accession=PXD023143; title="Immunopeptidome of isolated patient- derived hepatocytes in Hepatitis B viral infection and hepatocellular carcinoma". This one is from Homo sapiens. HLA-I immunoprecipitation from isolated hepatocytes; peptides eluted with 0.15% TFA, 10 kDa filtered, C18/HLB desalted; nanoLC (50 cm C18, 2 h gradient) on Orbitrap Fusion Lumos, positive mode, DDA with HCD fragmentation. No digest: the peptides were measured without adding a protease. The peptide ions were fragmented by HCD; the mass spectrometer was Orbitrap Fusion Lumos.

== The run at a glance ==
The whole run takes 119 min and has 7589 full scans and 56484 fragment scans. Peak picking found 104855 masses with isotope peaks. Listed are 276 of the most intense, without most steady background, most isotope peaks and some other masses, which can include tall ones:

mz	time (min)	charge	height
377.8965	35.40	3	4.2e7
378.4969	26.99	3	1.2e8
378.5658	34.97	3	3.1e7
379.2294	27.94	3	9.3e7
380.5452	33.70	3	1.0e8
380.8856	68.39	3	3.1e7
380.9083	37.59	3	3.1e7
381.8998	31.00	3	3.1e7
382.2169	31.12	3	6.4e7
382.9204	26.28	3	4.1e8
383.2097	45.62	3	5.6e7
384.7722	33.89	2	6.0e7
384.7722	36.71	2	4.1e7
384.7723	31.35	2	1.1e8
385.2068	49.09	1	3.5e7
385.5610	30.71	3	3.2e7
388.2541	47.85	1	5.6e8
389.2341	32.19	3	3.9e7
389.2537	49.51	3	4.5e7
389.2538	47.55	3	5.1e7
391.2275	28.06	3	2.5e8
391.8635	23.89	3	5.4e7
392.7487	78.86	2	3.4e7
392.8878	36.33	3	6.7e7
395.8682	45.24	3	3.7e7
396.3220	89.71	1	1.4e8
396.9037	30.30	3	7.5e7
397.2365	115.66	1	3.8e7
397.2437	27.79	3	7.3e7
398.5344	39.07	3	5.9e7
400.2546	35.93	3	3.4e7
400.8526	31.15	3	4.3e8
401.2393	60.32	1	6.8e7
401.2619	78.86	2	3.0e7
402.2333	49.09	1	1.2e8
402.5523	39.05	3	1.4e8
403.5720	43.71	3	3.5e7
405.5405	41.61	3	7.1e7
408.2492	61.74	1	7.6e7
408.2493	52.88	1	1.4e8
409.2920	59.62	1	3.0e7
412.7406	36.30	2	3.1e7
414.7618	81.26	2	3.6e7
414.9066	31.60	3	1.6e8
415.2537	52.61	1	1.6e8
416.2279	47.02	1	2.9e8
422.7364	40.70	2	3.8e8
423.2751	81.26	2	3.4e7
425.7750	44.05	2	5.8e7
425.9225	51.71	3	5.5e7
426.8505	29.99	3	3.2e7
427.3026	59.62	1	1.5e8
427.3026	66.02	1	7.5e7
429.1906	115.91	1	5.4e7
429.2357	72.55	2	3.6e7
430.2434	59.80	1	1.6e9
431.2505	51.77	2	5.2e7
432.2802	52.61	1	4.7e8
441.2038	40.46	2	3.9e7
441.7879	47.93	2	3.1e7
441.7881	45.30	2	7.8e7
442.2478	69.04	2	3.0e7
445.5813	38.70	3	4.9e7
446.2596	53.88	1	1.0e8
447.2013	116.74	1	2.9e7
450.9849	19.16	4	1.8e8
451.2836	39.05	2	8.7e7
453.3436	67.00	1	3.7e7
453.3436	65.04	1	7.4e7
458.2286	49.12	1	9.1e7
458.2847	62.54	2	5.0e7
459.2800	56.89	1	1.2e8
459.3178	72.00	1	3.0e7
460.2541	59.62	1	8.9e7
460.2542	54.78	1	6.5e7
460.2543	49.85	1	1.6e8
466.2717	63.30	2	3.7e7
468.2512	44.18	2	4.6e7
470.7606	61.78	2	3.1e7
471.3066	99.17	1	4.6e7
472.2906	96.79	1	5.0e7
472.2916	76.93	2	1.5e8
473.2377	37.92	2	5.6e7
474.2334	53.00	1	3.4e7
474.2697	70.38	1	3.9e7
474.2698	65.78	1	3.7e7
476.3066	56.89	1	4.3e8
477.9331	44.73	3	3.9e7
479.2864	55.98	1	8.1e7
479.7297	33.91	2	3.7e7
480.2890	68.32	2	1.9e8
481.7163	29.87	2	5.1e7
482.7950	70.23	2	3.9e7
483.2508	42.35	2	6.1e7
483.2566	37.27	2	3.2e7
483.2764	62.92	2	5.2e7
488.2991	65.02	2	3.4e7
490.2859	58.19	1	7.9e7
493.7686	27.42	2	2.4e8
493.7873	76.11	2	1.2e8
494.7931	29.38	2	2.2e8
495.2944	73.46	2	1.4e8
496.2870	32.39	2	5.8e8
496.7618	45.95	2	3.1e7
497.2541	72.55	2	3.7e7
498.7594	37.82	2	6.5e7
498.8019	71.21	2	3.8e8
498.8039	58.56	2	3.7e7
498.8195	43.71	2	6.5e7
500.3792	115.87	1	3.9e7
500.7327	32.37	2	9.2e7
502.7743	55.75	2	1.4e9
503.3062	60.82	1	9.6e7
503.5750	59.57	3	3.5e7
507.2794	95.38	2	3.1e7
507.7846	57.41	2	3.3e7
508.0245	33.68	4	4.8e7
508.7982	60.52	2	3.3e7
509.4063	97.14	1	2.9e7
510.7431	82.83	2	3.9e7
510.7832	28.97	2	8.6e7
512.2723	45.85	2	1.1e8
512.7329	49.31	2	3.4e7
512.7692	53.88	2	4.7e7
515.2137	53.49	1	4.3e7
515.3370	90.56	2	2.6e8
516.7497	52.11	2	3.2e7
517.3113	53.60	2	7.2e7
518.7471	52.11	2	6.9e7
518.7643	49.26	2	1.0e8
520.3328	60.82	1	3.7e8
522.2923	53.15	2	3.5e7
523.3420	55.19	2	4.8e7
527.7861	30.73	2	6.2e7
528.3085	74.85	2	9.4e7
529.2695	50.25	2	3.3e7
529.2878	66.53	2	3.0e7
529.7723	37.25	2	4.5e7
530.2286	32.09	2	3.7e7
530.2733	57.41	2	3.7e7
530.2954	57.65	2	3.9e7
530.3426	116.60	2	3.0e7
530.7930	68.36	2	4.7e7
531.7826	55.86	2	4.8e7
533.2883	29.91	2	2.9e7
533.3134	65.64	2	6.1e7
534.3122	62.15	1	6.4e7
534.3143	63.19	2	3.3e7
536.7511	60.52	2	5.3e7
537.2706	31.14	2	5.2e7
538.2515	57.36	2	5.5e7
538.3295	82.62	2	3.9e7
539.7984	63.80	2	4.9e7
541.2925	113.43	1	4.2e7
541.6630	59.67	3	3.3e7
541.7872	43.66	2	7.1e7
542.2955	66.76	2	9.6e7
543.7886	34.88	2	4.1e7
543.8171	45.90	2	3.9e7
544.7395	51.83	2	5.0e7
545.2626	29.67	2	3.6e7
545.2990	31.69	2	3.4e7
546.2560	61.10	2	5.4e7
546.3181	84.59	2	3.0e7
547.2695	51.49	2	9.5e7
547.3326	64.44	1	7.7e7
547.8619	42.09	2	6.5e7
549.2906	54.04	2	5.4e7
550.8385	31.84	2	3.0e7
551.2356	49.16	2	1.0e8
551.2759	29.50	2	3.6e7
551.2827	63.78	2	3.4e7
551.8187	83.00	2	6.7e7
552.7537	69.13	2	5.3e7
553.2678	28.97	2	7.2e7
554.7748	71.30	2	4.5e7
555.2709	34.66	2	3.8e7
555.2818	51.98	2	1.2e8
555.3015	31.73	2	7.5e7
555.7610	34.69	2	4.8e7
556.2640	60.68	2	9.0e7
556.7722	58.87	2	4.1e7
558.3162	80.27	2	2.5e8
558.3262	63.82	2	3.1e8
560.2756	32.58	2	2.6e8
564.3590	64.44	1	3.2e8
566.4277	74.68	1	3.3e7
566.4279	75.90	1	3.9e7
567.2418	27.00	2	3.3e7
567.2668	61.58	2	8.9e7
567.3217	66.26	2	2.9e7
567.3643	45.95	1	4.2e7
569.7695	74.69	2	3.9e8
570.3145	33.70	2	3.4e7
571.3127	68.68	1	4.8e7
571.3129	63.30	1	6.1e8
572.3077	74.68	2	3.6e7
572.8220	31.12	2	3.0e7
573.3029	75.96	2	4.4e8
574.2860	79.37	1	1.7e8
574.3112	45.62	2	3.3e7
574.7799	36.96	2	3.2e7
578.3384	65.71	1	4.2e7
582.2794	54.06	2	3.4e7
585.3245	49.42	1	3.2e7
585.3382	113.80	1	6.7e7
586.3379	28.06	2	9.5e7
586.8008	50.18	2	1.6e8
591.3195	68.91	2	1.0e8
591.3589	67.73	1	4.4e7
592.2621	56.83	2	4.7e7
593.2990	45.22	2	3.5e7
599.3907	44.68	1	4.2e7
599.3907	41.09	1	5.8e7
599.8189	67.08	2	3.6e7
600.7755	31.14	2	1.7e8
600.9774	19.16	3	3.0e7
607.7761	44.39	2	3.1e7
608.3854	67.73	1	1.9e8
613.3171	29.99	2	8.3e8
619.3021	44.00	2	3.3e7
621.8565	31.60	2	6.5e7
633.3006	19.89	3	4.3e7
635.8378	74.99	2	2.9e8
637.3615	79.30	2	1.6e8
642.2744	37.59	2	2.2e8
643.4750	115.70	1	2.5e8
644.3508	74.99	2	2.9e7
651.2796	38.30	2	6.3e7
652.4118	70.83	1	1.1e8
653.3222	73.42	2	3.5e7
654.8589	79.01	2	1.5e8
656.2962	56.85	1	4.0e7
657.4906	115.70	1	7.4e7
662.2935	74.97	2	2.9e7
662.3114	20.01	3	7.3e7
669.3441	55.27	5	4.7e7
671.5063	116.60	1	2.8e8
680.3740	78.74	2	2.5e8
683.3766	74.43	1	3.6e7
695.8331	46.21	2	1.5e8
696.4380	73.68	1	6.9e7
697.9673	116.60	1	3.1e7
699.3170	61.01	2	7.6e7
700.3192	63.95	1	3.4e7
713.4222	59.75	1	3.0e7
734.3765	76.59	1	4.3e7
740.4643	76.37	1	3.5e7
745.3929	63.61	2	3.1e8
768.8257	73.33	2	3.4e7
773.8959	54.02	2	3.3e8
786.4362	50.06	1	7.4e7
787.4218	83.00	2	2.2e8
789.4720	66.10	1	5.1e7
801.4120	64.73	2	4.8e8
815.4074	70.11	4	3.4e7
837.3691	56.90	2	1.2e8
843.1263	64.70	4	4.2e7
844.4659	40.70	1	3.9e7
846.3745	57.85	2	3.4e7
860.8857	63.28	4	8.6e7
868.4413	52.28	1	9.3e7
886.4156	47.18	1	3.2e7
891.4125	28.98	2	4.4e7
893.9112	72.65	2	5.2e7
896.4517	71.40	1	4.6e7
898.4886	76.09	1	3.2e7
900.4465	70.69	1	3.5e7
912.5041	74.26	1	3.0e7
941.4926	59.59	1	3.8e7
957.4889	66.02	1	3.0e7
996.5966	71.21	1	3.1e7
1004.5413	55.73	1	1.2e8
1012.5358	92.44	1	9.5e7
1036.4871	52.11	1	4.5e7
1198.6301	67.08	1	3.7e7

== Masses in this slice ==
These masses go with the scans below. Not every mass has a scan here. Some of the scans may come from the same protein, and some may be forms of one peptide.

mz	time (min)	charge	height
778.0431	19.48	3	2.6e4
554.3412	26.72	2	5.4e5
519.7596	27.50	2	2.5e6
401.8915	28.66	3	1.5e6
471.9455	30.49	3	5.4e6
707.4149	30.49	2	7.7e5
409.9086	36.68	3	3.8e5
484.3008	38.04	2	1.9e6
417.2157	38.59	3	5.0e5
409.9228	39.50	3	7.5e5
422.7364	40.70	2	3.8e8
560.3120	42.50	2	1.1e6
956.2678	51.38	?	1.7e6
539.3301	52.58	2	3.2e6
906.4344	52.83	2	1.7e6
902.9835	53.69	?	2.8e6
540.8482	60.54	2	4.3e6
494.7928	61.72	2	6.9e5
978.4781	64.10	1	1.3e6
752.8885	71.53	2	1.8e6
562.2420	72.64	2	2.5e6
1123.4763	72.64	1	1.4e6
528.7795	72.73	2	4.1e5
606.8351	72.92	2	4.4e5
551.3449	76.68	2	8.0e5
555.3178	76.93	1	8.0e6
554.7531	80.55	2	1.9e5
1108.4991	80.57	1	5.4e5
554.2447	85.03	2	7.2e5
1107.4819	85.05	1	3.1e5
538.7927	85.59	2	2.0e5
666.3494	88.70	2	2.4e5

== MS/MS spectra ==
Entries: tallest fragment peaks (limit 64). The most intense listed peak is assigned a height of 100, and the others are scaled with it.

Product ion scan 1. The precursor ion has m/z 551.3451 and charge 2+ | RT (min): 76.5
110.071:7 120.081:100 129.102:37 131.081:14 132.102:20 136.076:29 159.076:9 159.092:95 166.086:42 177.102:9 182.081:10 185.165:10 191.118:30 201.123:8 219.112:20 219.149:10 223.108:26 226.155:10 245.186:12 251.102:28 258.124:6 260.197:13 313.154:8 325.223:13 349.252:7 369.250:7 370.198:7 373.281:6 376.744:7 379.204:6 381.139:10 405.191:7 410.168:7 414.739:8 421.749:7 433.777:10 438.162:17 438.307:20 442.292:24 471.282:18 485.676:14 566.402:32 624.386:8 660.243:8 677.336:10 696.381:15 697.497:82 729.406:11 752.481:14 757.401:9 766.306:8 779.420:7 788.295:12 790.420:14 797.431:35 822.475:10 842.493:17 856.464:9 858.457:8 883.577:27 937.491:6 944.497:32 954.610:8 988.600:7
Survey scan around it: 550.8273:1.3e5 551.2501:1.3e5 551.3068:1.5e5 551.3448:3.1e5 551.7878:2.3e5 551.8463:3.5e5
Candidate sequences:
1. FAWPKVLKI (99%)
Source protein: Band 4.1-like protein 3 (EPB41L3, Q9Y2J2)
Fragment annotation:
ion	m/z
imm F	120.081
y1+	132.102
imm W	159.092
a2+	191.118
b2+	219.112
int(PK)	226.155
int(AW)	258.124
y2+	260.197
int(PKV)	325.223
y6++	349.252
y3+	373.281
b3+	405.191
b7++	421.749
y7-NH3++	433.777
int(PKVL)	438.307
y7++	442.292
int(PKVLK)	566.402
y6+	697.497
b6+	729.406
b7+	842.493
y7+	883.577
y8+	954.610

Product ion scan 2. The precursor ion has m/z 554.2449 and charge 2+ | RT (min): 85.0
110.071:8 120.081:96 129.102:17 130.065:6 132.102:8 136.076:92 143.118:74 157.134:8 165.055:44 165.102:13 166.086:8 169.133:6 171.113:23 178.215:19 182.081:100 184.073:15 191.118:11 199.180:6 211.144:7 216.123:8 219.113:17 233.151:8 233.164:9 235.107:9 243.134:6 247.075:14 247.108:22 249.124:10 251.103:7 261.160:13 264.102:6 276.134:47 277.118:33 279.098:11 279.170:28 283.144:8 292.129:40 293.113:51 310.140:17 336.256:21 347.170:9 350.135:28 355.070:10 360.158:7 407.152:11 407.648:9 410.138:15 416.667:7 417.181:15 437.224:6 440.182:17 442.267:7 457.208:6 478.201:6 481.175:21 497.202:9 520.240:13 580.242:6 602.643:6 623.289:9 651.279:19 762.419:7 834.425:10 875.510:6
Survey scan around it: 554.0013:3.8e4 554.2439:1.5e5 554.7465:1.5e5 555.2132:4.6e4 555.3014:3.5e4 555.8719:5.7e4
Candidate sequences:
1. GLMDYAFQY (99%)
Source protein: Procathepsin L (CTSL, P07711)
Fragment annotation:
ion	m/z
imm F	120.081
imm Y	136.076
a2+	143.118
b2+	171.113
y1+	182.081
int(AF-CO)	191.118
int(AF)	219.113
int(YA)	235.107
int(MD)	247.075
int(DY-CO)	251.103
int(FQ)	276.134
int(DY)	279.098
y2-H2O+	292.129
y2-NH3+	293.113
y2+	310.140
int(AFQ)	347.170
int(DYA)	350.135
int(LMD)	360.158
int(MDY)	410.138
b4+	417.181
y3-NH3+	440.182
y3+	457.208
int(MDYA)	481.175
int(DYAF)	497.202
b5+	580.242
a6+	623.289
b6+	651.279

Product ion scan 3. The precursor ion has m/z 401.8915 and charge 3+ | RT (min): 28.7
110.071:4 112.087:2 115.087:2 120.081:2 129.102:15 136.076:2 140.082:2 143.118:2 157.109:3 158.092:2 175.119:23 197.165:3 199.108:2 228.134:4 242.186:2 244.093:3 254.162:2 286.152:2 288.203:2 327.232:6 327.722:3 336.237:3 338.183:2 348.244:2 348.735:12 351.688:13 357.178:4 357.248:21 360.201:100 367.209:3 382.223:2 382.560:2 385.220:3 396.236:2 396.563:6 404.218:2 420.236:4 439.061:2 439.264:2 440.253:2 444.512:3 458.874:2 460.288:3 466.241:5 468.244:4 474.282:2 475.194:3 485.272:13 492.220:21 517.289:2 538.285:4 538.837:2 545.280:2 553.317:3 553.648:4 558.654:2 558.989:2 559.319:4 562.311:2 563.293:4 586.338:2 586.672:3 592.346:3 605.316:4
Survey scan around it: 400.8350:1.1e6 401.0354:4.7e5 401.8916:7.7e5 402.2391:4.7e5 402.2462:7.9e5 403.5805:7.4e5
Candidate sequences:
1. KLQDPRQYR (99%)
Source protein: Sickle tail protein homolog (KIAA1217, Q5T5P2)
Fragment annotation:
ion	m/z
imm R-NH3	112.087
imm Y	136.076
y1-H2O+	157.109
y1-NH3+	158.092
y1+	175.119
b2+	242.186
int(QD)	244.093
int(PR)	254.162
y2+	338.183
y5-NH3++	351.688
int(LQD)	357.178
y5++	360.201
y3+	466.241
b4-NH3+	468.244
b4+	485.272
y8++	538.285
int(PRQY)	545.280
y4-NH3+	605.316

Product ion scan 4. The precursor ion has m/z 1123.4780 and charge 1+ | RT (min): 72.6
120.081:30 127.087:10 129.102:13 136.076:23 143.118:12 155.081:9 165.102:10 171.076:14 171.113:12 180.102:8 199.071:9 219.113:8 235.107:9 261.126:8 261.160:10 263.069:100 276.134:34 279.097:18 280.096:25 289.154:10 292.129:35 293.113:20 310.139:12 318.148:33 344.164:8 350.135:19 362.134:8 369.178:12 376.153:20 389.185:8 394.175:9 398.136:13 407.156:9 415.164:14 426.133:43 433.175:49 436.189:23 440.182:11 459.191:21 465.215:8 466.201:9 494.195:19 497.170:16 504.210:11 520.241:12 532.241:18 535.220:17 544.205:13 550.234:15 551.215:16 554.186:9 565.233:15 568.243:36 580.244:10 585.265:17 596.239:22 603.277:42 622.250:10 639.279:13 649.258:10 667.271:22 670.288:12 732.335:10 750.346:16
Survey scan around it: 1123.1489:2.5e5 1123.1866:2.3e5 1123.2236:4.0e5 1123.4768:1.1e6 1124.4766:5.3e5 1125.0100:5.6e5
Compared with scan 2, this peptide measures about 16.00 Da heavier. Shared peaks include scan 2's b2+ and y2+. Shifted by that mass: scan 2's b4+ to 433.175, b5+ to 596.239, b6+ to 667.271.
Candidate sequences:
1. GLM[Oxidation]DYAFQY (99%)
Source protein: Procathepsin L (CTSL, P07711)
Fragment annotation:
ion	m/z
imm F	120.081
imm Y	136.076
a2+	143.118
b2+	171.113
y2-H2O+	292.129
y2+	310.139
b3+	318.148
int(DYA)	350.135
b4-CH4SO+	369.178
int(LM[Oxidation]D)	376.153
b4-H2O+	415.164
int(M[Oxidation]DY)	426.133
b4+	433.175
int(M[Oxidation]DYA)	497.170
b5-CH4SO+	532.241
a5+	568.243
b5+	596.239
b6-CH4SO+	603.277
a6+	639.279
b6+	667.271
b7-CH4SO+	750.346

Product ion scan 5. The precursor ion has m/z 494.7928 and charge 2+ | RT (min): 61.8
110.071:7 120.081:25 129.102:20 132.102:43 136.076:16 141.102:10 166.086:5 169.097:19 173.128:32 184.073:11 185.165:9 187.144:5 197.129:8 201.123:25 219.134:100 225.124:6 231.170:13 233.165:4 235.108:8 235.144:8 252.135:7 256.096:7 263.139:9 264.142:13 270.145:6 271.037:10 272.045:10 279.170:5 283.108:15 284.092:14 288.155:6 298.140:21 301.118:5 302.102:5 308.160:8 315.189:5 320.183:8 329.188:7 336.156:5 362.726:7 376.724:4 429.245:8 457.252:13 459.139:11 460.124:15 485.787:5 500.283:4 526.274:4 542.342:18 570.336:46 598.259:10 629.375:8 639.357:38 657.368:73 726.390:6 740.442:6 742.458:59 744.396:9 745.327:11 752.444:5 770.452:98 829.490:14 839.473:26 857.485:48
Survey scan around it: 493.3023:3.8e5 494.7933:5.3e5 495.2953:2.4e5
Candidate sequences:
1. TRQAISLSL (99%)
Source protein: Tight junction-associated protein 1 (TJAP1, Q5JTD0)
Fragment annotation:
ion	m/z
y1+	132.102
y2-H2O+	201.123
y2+	219.134
int(SLS-H2O)	270.145
int(SLS)	288.155
b6-H2O++	320.183
b6++	329.188
b7-H2O++	376.724
b8++	429.245
b4+	457.252
precursor-H2O++	485.787
a5+	542.342
b5+	570.336
a6+	629.375
b6-H2O+	639.357
b6+	657.368
a7+	742.458
b7-H2O+	752.444
b7+	770.452
a8+	829.490
b8-H2O+	839.473
b8+	857.485

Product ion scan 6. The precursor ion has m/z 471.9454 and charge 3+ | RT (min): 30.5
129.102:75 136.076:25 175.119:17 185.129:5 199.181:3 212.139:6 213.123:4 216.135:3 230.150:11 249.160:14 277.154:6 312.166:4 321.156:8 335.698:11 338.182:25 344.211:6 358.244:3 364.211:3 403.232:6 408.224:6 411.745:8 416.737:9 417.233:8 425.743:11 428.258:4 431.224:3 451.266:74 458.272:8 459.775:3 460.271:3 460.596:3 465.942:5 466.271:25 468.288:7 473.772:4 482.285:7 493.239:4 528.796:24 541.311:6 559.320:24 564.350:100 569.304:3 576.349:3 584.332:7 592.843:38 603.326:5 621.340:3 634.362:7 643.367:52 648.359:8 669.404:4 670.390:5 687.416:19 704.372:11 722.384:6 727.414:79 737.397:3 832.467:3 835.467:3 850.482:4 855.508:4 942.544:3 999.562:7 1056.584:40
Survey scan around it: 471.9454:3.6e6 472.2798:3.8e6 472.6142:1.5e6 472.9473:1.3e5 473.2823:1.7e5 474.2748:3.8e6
Candidate sequences:
1. KTKGGSKYLIYR (99%)
Source protein: Neutrophil cytosol factor 4 (NCF4, Q15080)
Fragment annotation:
ion	m/z
imm Y	136.076
y1+	175.119
b2-H2O+	212.139
b2-NH3+	213.123
int(SK)	216.135
b2+	230.150
int(YL-CO)	249.160
int(YL)	277.154
y2-NH3+	321.156
b7-NH3++	335.698
y2+	338.182
b7++	344.211
b3+	358.244
y5++	364.211
b8-H2O++	416.737
b8-NH3++	417.233
b8++	425.743
y6++	428.258
y3+	451.266
precursor-H2O+++	465.942
precursor-NH3+++	466.271
b9-NH3++	473.772
b9++	482.285
y9++	528.796
b6-H2O+	541.311
b6+	559.320
y4+	564.350
y10-NH3++	584.332
y10++	592.843
y11-H2O++	634.362
y11++	643.367
b7-H2O+	669.404
b7-NH3+	670.390
b7+	687.416
y5+	727.414
b8-H2O+	832.467
b8+	850.482
y6+	855.508
y7+	942.544
y8+	999.562
y9+	1056.584

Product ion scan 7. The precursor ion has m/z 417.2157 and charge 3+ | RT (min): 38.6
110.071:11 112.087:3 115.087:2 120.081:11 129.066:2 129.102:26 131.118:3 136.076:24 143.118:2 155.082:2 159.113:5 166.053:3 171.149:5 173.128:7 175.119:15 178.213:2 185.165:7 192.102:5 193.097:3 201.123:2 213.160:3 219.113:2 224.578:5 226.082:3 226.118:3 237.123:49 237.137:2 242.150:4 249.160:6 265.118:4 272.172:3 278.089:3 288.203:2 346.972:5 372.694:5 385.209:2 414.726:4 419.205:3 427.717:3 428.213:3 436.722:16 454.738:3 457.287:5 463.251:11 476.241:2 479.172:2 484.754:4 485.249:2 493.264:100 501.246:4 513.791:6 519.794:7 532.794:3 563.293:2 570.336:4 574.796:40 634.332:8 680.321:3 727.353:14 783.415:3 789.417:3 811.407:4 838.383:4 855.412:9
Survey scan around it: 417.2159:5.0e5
Candidate sequences:
1. TYLQSRYYR (99%)
Source protein: Homeodomain-interacting protein kinase 1 (HIPK1, Q86Z02) (or a close relative)
Fragment annotation:
ion	m/z
imm R-NH3	112.087
imm Y	136.076
y1+	175.119
a2+	237.123
int(LQ)	242.150
b2+	265.118
y5++	372.694
y6-H2O++	427.717
y6-NH3++	428.213
y6++	436.722
y7-NH3++	484.754
y7++	493.264
y3+	501.246
y8++	574.796
y5-NH3+	727.353
y6-NH3+	855.412

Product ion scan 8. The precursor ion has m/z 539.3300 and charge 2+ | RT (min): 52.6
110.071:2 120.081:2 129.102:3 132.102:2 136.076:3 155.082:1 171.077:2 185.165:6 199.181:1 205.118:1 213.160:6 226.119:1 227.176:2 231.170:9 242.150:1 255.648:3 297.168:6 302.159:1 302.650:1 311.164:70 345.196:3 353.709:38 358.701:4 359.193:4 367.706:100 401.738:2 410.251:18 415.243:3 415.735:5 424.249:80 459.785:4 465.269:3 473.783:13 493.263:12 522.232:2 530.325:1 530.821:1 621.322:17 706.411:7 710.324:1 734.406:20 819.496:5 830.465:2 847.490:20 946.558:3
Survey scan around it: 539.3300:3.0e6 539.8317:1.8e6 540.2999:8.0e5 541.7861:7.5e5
Candidate sequences:
1. QRAHQILVL (99%)
Source protein: Antigen peptide transporter 2 (TAP2, Q03519)
Fragment annotation:
ion	m/z
imm H	110.071
y1+	132.102
int(IL-CO)	199.181
y2-H2O+	213.160
int(IL)	227.176
y2+	231.170
int(QI)	242.150
b5-H2O++	302.159
b5-NH3++	302.650
b5++	311.164
b6-H2O++	358.701
b6-NH3++	359.193
b6++	367.706
b7-H2O++	415.243
b7-NH3++	415.735
b7++	424.249
b8-NH3++	465.269
b8++	473.783
b4+	493.263
precursor-H2O++	530.325
precursor-NH3++	530.821
b5+	621.322
a6+	706.411
b6+	734.406
a7+	819.496
b7-NH3+	830.465
b7+	847.490
b8+	946.558

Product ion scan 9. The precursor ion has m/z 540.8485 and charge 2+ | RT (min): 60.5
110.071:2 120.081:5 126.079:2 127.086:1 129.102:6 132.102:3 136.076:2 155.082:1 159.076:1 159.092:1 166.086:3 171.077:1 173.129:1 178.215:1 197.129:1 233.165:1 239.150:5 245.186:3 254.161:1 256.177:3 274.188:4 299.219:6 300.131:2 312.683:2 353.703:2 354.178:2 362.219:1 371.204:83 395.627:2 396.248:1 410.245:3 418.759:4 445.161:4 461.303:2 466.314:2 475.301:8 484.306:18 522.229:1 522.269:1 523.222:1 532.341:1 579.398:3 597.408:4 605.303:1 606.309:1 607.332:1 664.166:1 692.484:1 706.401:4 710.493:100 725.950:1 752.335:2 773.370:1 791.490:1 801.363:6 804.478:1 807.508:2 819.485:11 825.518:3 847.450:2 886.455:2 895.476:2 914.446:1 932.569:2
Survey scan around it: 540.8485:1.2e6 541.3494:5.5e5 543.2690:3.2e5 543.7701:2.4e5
Candidate sequences:
1. VRDPRVLIL (99%)
Source protein: Antigen peptide transporter 2 (TAP2, Q03519)
Fragment annotation:
ion	m/z
y1+	132.102
b2-NH3+	239.150
y2+	245.186
int(PR)	254.161
b2+	256.177
b5++	312.683
b6-NH3++	353.703
b3-NH3+	354.178
b6++	362.219
b3+	371.204
b7-NH3++	410.245
b7++	418.759
int(PRVL)	466.314
b8++	475.301
int(PRVLI)	579.398
b5-NH3+	607.332
b6-NH3+	706.401
y6+	710.493
y7-H2O+	807.508
b7-NH3+	819.485
y7+	825.518
b8-NH3+	932.569

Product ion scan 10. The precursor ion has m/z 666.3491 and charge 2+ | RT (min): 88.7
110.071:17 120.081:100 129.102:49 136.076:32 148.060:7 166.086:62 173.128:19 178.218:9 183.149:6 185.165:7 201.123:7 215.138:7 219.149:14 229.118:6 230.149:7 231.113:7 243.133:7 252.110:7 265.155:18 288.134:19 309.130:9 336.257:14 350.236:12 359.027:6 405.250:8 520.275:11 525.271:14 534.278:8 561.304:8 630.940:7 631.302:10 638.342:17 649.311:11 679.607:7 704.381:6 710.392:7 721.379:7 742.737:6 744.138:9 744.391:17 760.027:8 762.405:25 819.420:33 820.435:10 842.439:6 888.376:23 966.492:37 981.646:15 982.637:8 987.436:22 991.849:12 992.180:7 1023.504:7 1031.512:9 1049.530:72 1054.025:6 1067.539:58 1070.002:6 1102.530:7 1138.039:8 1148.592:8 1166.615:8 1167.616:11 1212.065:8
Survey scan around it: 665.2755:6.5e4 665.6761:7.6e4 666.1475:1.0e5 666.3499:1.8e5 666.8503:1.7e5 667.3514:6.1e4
Candidate sequences:
1. KYLDELGFTVF (99%)
Source protein: 17-beta-hydroxysteroid dehydrogenase type 2 (HSD17B2, P37059)
Fragment annotation:
ion	m/z
imm F	120.081
imm Y	136.076
y1+	166.086
int(TV-CO)	173.128
int(TV)	201.123
int(EL-CO)	215.138
int(LD)	229.118
int(EL)	243.133
y2+	265.155
b3+	405.250
b4+	520.275
b9-H2O++	525.271
b9++	534.278
b5-H2O+	631.302
b5+	649.311
b6-H2O+	744.391
b6+	762.405
b7+	819.420
b8+	966.492
b9-H2O+	1049.530
b9+	1067.539
b10-H2O+	1148.592
b10+	1166.615
b10+ iso1	1167.616

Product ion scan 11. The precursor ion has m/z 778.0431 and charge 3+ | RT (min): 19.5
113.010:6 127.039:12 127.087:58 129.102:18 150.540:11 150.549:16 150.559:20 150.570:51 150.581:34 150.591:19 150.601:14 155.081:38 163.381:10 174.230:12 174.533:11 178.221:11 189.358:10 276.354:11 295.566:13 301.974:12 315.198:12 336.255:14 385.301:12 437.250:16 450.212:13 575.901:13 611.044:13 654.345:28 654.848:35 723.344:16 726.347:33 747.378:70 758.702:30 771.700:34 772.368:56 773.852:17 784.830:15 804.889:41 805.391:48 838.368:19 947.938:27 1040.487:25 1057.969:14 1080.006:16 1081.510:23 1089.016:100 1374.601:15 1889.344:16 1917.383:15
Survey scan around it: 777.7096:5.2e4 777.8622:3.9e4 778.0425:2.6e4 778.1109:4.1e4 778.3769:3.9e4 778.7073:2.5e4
Candidate sequences: unidentified

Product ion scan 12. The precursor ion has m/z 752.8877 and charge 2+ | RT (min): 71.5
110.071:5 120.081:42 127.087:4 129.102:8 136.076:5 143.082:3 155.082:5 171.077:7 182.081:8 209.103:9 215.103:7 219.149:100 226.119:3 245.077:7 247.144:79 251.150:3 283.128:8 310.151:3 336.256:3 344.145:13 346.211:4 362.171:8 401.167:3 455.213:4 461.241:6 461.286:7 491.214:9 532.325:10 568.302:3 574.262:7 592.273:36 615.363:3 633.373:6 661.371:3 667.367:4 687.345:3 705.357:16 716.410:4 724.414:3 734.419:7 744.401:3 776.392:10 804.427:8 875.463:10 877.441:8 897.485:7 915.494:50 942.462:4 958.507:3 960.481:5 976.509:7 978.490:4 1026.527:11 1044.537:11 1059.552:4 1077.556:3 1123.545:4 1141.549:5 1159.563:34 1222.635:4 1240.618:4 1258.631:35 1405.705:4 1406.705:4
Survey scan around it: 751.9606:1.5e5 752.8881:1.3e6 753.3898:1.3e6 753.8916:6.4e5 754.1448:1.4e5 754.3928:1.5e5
Candidate sequences:
1. VFVDEPLIHATTY (99%)
Source protein: Kinectin (KTN1, Q86UP2)
Fragment annotation:
ion	m/z
imm H	110.071
imm F	120.081
imm Y	136.076
y1+	182.081
int(HA)	209.103
int(VD)	215.103
a2+	219.149
int(DE)	245.077
b2+	247.144
int(IH)	251.150
y2+	283.128
int(HAT)	310.151
int(VDE)	344.145
b3+	346.211
int(FVD)	362.171
y4+	455.213
b4+	461.241
int(PLIH)	461.286
int(FVDE)	491.214
int(PLIHA)	532.325
y5-H2O+	574.262
y5+	592.273
int(PLIHAT)	633.373
y6+	705.357
y8-H2O+	897.485
y8+	915.494
y9-H2O+	1026.527
y9+	1044.537
y10-H2O+	1141.549
y10+	1159.563
y11-H2O+	1240.618
y11+	1258.631
y12+	1405.705
y12+ iso1	1406.705

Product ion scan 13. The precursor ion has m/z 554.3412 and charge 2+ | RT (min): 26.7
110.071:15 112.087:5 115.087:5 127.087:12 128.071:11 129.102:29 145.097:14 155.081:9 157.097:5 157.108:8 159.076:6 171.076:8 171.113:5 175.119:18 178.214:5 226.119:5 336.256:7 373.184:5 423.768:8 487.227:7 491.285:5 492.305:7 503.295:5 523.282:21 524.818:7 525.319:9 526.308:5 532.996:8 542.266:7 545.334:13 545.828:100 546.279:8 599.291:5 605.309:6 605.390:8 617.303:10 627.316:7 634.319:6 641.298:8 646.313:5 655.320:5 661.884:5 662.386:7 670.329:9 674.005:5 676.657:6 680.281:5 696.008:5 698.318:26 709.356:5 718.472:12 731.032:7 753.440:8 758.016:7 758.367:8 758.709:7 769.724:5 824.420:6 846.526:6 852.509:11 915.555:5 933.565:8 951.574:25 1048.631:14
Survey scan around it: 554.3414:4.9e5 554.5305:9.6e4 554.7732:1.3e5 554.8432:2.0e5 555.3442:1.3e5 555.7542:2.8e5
Candidate sequences:
1. RVVHIIQSR (99%)
Source protein: Bromodomain-containing protein 4 (BRD4, O60885) (or a close relative)
Fragment annotation:
ion	m/z
imm H	110.071
imm R-NH3	112.087
y1-H2O+	157.108
y1+	175.119
y3-NH3+	373.184
b7++	423.768
b4+	492.305
y4+	503.295
precursor-H2O++	545.334
precursor-NH3++	545.828
b5+	605.390
b6+	718.472
y6+	753.440
b7+	846.526
y7+	852.509
b8-H2O+	915.555
b8+	933.565
y8+	951.574

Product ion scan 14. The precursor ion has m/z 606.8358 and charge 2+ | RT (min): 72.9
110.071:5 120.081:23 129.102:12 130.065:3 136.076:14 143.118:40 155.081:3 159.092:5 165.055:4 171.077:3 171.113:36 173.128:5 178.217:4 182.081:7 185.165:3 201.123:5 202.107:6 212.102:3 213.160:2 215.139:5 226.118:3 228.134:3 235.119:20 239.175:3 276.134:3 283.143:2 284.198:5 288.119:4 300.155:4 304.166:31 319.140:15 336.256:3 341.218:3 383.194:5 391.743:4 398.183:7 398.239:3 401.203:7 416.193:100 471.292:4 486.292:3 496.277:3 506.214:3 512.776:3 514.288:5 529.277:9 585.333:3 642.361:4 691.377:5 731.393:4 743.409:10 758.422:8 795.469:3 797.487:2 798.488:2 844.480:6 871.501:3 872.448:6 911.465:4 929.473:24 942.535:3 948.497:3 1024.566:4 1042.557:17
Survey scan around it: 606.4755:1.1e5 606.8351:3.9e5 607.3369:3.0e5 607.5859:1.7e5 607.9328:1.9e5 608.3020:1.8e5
Candidate sequences:
1. AVLGETLIPHY (99%)
Source protein: Antigen peptide transporter 2 (TAP2, Q03519)
Fragment annotation:
ion	m/z
imm H	110.071
imm Y	136.076
a2+	143.118
b2+	171.113
y1+	182.081
int(VL-CO)	185.165
int(VL)	213.160
int(TL)	215.139
int(PH)	235.119
b3+	284.198
int(GET)	288.119
int(LGE)	300.155
y2+	319.140
b4+	341.218
y3-H2O+	398.183
int(LGET)	401.203
y3+	416.193
y9-H2O++	512.776
y4+	529.277
y5+	642.361
y6+	743.409
y7+	872.448
y8-H2O+	911.465
y8+	929.473
y9+	1042.557

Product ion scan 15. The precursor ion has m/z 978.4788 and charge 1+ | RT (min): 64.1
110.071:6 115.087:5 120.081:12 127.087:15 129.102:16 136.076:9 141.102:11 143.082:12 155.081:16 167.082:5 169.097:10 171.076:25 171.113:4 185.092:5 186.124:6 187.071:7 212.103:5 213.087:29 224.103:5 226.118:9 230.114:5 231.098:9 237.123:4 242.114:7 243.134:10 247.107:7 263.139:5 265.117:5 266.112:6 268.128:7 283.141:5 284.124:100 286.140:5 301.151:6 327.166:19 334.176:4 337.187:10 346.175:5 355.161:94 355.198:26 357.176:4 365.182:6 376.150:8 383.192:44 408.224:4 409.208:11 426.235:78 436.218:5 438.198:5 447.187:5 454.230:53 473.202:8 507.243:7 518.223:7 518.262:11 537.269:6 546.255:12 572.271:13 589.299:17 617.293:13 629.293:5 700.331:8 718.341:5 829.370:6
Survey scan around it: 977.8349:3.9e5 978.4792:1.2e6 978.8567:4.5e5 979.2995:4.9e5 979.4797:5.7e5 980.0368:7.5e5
Candidate sequences:
1. APDAVYTEL (99%)
Source protein: FXYD domain-containing ion transport regulator 5 (FXYD5, Q96DB9)
Fragment annotation:
ion	m/z
imm Y	136.076
a2+	141.102
b2+	169.097
y2-H2O+	243.134
b3+	284.124
int(DAV)	286.140
a4+	327.166
int(AVY)	334.176
b4+	355.161
int(PDAV)	383.192
a5+	426.235
b5-H2O+	436.218
b5+	454.230
y4-H2O+	507.243
int(PDAVY)	546.255
a6+	589.299
b6+	617.293
b7-H2O+	700.331
b7+	718.341
b8-H2O+	829.370

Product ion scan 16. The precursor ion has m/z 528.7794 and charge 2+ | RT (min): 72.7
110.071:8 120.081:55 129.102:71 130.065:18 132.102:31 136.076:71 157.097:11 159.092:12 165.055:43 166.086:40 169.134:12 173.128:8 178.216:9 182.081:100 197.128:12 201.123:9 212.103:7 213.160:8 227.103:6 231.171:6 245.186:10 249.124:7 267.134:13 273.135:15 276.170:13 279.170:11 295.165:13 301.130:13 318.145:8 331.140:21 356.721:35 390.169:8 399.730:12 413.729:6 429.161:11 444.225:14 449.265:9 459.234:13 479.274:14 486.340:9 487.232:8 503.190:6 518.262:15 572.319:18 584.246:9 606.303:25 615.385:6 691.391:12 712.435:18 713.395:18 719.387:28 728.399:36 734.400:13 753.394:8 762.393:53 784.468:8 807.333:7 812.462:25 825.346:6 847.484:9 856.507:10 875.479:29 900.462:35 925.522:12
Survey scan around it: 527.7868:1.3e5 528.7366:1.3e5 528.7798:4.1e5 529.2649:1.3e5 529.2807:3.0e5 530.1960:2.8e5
Candidate sequences:
1. GVFKSGWLY (95%)
Source protein: Dedicator of cytokinesis protein 10 (DOCK10, Q96BY6)
Fragment annotation:
ion	m/z
imm F	120.081
a2+	129.102
imm Y	136.076
b2+	157.097
imm W	159.092
y1+	182.081
a3+	276.170
y2+	295.165
int(SGW)	331.140
int(SGWL)	444.225
int(KSGW)	459.234
a7+	734.400
y6+	753.394
b7+	762.393
a8+	847.484
b8+	875.479
y7+	900.462

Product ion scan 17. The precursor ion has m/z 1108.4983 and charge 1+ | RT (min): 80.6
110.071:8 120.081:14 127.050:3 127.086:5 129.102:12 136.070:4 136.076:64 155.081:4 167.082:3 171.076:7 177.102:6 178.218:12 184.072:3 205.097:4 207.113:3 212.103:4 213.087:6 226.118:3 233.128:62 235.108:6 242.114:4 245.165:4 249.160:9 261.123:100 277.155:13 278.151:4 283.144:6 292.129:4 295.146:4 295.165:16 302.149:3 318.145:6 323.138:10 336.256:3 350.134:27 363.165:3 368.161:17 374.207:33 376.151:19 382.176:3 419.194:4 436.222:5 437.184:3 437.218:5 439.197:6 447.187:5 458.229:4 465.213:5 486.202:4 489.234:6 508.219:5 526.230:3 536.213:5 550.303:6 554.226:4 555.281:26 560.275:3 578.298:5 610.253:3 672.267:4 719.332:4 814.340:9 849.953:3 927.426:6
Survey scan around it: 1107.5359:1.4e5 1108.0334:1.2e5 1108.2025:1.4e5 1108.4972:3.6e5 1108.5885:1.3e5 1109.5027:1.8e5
Candidate sequences:
1. GFYADPYLY (99%)
Source protein: Sickle tail protein homolog (KIAA1217, Q5T5P2)
Fragment annotation:
ion	m/z
imm F	120.081
imm Y	136.076
a2+	177.102
b2+	205.097
y2-H2O+	277.155
y2+	295.165
int(YAD)	350.134
b3+	368.161
int(PYL)	374.207
int(DPY)	376.151
int(FYA)	382.176
b4+	439.197
int(YADP)	447.187
y3+	458.229
int(DPYL)	489.234
a5+	526.230
b5-H2O+	536.213
b5+	554.226
y4+	555.281
b7+	814.340
b8+	927.426

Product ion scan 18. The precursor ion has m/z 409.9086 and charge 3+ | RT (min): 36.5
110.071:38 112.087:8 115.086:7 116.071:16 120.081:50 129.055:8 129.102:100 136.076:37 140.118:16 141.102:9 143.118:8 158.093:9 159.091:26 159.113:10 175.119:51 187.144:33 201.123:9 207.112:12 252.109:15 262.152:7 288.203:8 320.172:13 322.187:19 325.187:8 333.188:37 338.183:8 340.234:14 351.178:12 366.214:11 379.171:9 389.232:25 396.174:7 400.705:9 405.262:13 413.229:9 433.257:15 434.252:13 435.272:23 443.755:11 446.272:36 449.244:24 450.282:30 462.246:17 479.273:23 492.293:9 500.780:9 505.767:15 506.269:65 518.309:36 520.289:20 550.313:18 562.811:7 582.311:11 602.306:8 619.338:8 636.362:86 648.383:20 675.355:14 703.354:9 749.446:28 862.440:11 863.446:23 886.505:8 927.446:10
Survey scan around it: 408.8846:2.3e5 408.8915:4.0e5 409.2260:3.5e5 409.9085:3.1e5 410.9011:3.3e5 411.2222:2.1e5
Candidate sequences:
1. KVNHIWKFR (99%)
Source protein: Dedicator of cytokinesis protein 4 (DOCK4, Q8N1I0)
Fragment annotation:
ion	m/z
imm H	110.071
imm R-NH3	112.087
imm F	120.081
y1-NH3+	158.093
imm W	159.091
y1+	175.119
y2+	322.187
b3-NH3+	325.187
int(VNH)	351.178
y3-NH3+	433.257
y6++	443.755
y3+	450.282
b4-NH3+	462.246
b4+	479.273
y7++	500.780
y8++	550.313
y4-NH3+	619.338
y4+	636.362
y5+	749.446
y6+	886.505

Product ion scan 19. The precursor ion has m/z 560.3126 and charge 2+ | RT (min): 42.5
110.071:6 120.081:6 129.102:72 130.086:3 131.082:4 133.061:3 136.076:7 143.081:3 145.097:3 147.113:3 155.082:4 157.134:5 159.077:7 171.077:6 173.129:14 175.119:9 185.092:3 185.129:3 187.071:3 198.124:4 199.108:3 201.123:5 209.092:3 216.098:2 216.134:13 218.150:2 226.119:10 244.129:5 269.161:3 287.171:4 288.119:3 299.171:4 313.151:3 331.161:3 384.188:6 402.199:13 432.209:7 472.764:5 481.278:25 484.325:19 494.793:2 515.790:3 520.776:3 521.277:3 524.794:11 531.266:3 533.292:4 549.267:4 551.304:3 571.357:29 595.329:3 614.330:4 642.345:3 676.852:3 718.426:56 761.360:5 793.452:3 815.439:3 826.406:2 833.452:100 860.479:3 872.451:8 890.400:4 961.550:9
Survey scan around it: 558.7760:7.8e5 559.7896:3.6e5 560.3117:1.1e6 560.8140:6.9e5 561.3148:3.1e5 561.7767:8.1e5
Candidate sequences:
1. ASKDFSPVLR (99%)
Source protein: 17-beta-hydroxysteroid dehydrogenase type 2 (HSD17B2, P37059)
Fragment annotation:
ion	m/z
imm F	120.081
a2+	131.082
b2+	159.077
y1+	175.119
int(SP)	185.092
int(SK-H2O)	198.124
int(SK)	216.134
int(KD)	244.129
b3-H2O+	269.161
b3+	287.171
int(SKD-H2O)	313.151
int(SKD)	331.161
b4-H2O+	384.188
b4+	402.199
y8-NH3++	472.764
y8++	481.278
y4+	484.325
y9-H2O++	515.790
y9++	524.794
b5+	549.267
precursor-H2O++	551.304
y5+	571.357
y6+	718.426
y7-H2O+	815.439
y7+	833.452
y8+	961.550

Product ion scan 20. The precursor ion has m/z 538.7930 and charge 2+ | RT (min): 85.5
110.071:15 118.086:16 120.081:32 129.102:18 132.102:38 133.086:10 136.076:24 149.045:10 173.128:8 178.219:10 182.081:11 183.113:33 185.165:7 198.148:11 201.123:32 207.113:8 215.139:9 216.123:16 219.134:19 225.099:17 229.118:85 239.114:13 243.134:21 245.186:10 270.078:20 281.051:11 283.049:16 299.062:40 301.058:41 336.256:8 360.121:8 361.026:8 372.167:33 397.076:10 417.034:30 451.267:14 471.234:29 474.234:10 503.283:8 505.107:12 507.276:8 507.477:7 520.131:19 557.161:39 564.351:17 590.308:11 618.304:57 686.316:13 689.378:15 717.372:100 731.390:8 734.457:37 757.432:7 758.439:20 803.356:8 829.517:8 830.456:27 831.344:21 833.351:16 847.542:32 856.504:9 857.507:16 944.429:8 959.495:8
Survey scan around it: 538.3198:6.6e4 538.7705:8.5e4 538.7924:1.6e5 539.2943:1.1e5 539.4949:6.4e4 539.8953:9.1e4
Candidate sequences:
1. SHFVFVIEV (99%)
Source protein: Neutrophil cytosol factor 4 (NCF4, Q15080)
Fragment annotation:
ion	m/z
imm H	110.071
y1+	118.086
imm F	120.081
b2+	225.099
y2-H2O+	229.118
b3+	372.167
b4+	471.234
a5+	590.308
b5+	618.304
a6+	689.378
b6+	717.372
b7+	830.456
b8+	959.495

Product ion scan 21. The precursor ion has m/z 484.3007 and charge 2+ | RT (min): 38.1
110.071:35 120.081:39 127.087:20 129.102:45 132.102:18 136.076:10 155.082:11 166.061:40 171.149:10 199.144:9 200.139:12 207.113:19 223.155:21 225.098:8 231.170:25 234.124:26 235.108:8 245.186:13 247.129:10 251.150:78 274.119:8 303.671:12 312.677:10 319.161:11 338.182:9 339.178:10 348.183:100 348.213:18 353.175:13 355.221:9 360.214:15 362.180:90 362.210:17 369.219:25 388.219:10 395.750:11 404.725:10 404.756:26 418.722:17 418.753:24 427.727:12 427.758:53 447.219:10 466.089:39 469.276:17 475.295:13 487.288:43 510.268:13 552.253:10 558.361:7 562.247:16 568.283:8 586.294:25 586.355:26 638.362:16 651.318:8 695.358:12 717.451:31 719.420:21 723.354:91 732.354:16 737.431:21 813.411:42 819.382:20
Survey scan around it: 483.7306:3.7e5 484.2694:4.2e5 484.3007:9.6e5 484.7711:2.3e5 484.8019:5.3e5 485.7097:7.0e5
Candidate sequences:
1. IHSTAKVVL (99%)
Source protein: Tyrosine-protein phosphatase non-receptor type substrate 1 (SIRPA, P78324) (or a close relative)
Fragment annotation:
ion	m/z
imm H	110.071
y1+	132.102
a2+	223.155
y2+	231.170
b2+	251.150
b3+	338.182
b7-H2O++	360.214
b7++	369.219
int(STAK)	388.219
b8++	418.753
y8++	427.758
precursor-H2O++	475.295
b5+	510.268
b6+	638.362
y7+	717.451
b7-H2O+	719.420
b7+	737.431

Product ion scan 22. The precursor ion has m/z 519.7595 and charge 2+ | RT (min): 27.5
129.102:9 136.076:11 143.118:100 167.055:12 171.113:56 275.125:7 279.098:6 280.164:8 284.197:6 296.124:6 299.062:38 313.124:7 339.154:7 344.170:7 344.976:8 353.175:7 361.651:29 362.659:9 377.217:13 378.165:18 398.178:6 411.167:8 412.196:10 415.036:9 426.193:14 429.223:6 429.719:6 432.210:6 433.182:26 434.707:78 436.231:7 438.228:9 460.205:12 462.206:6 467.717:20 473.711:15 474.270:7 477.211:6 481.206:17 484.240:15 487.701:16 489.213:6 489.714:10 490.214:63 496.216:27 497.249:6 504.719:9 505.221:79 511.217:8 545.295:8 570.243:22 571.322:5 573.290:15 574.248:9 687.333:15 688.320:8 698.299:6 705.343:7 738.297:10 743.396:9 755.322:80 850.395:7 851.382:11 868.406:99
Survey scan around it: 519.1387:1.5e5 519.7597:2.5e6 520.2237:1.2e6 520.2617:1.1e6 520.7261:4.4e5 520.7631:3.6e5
Candidate sequences:
1. AVLGQHHNY (99%)
Source protein: Lymphocyte antigen 6 complex locus protein G6f (LY6G6F, Q5SQ64)
Fragment annotation:
ion	m/z
imm Y	136.076
a2+	143.118
b2+	171.113
int(HH)	275.125
y2-NH3+	279.098
b3+	284.197
y2+	296.124
y6++	378.165
y7-NH3++	426.193
b8++	429.223
y3+	433.182
y7++	434.707
int(LGQH)	436.231
int(GQHH)	460.205
y8++	484.240
y4+	570.243
y5+	698.299
y6-NH3+	738.297
b7+	743.396
y6+	755.322
y7-NH3+	851.382
y7+	868.406

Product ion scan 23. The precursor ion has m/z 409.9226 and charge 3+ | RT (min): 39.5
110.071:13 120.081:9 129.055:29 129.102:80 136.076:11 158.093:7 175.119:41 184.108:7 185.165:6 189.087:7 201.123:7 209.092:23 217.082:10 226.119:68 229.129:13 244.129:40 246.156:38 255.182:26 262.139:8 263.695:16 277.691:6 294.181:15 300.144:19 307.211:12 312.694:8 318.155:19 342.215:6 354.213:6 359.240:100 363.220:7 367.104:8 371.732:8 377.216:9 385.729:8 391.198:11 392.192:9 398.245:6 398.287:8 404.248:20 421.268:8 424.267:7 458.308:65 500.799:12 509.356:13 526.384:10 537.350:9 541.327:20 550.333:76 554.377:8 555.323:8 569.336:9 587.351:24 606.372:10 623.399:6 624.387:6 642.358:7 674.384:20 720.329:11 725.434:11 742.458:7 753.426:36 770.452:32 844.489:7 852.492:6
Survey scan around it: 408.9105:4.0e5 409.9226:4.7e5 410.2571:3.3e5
Candidate sequences:
1. KVRGISEVLAR (99%)
Source protein: Mitofusin-2 (MFN2, O95140)
Fragment annotation:
ion	m/z
y1-NH3+	158.093
y1+	175.119
int(SE-CO)	189.087
int(IS)	201.123
int(SE)	217.082
y2-NH3+	229.129
y2+	246.156
b5++	277.691
y5++	294.181
b6-NH3++	312.694
y3-NH3+	342.215
y3+	359.240
b7-NH3++	377.216
b7++	385.729
precursor-NH3+++	404.248
b4-NH3+	424.267
y4+	458.308
y9++	500.799
a5+	526.384
b5-NH3+	537.350
y10-H2O++	541.327
y10++	550.333
b5+	554.377
y5-H2O+	569.336
y5+	587.351
b6-H2O+	623.399
b6-NH3+	624.387
y6+	674.384
a7+	742.458
b7-NH3+	753.426
b7+	770.452
y8+	844.489
b8-NH3+	852.492

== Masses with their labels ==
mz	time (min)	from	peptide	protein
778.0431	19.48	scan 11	no label	-
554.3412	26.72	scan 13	RVVHIIQSR	BRD4 (or a close relative)
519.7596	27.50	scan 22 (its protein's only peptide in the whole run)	AVLGQHHNY	LY6G6F (rests on one peptide)
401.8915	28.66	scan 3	KLQDPRQYR	KIAA1217
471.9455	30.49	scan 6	KTKGGSKYLIYR	NCF4
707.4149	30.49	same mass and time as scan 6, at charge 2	KTKGGSKYLIYR	NCF4
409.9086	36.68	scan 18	KVNHIWKFR	DOCK4
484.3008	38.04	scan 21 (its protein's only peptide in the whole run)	IHSTAKVVL	SIRPA (or a close relative) (rests on one peptide)
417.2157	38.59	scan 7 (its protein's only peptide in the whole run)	TYLQSRYYR	HIPK1 (or a close relative) (rests on one peptide)
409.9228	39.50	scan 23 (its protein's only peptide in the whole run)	KVRGISEVLAR	MFN2 (rests on one peptide)
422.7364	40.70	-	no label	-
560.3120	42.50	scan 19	ASKDFSPVLR	HSD17B2
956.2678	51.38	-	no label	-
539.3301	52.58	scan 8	QRAHQILVL	TAP2
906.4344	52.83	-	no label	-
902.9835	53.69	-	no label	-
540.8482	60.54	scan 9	VRDPRVLIL	TAP2
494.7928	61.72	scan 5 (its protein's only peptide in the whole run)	TRQAISLSL	TJAP1 (rests on one peptide)
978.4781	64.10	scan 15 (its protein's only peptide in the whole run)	APDAVYTEL	FXYD5 (rests on one peptide)
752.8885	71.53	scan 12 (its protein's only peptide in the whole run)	VFVDEPLIHATTY	KTN1 (rests on one peptide)
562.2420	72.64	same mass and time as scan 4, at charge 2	GLM[Oxidation]DYAFQY	CTSL
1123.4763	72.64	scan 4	GLM[Oxidation]DYAFQY	CTSL
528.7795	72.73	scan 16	GVFKSGWLY	DOCK10
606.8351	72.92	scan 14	AVLGETLIPHY	TAP2
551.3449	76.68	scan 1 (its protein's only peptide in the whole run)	FAWPKVLKI	EPB41L3 (rests on one peptide)
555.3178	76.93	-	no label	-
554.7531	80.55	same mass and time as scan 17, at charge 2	GFYADPYLY	KIAA1217
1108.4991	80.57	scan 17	GFYADPYLY	KIAA1217
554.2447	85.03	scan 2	GLMDYAFQY	CTSL
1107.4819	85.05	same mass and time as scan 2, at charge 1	GLMDYAFQY	CTSL
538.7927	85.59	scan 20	SHFVFVIEV	NCF4
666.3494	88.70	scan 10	KYLDELGFTVF	HSD17B2

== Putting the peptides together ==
- Scans 3 and 17: 2 peptides of Sickle tail protein homolog (KIAA1217, Q5T5P2). These scans cover residues 391-399 and 1769-1777 of its 1943 residues.
- Scans 6 and 20: 2 peptides of Neutrophil cytosol factor 4 (NCF4, Q15080). These scans cover residues 37-57 of its 339 residues.
- Scans 8, 9 and 14: 3 peptides of Antigen peptide transporter 2 (TAP2, Q03519). These scans cover residues 162-172, 622-630 and 667-675 of its 686 residues.
- Scans 10 and 19: 2 peptides of 17-beta-hydroxysteroid dehydrogenase type 2 (HSD17B2, P37059). These scans cover residues 100-110 and 314-323 of its 387 residues.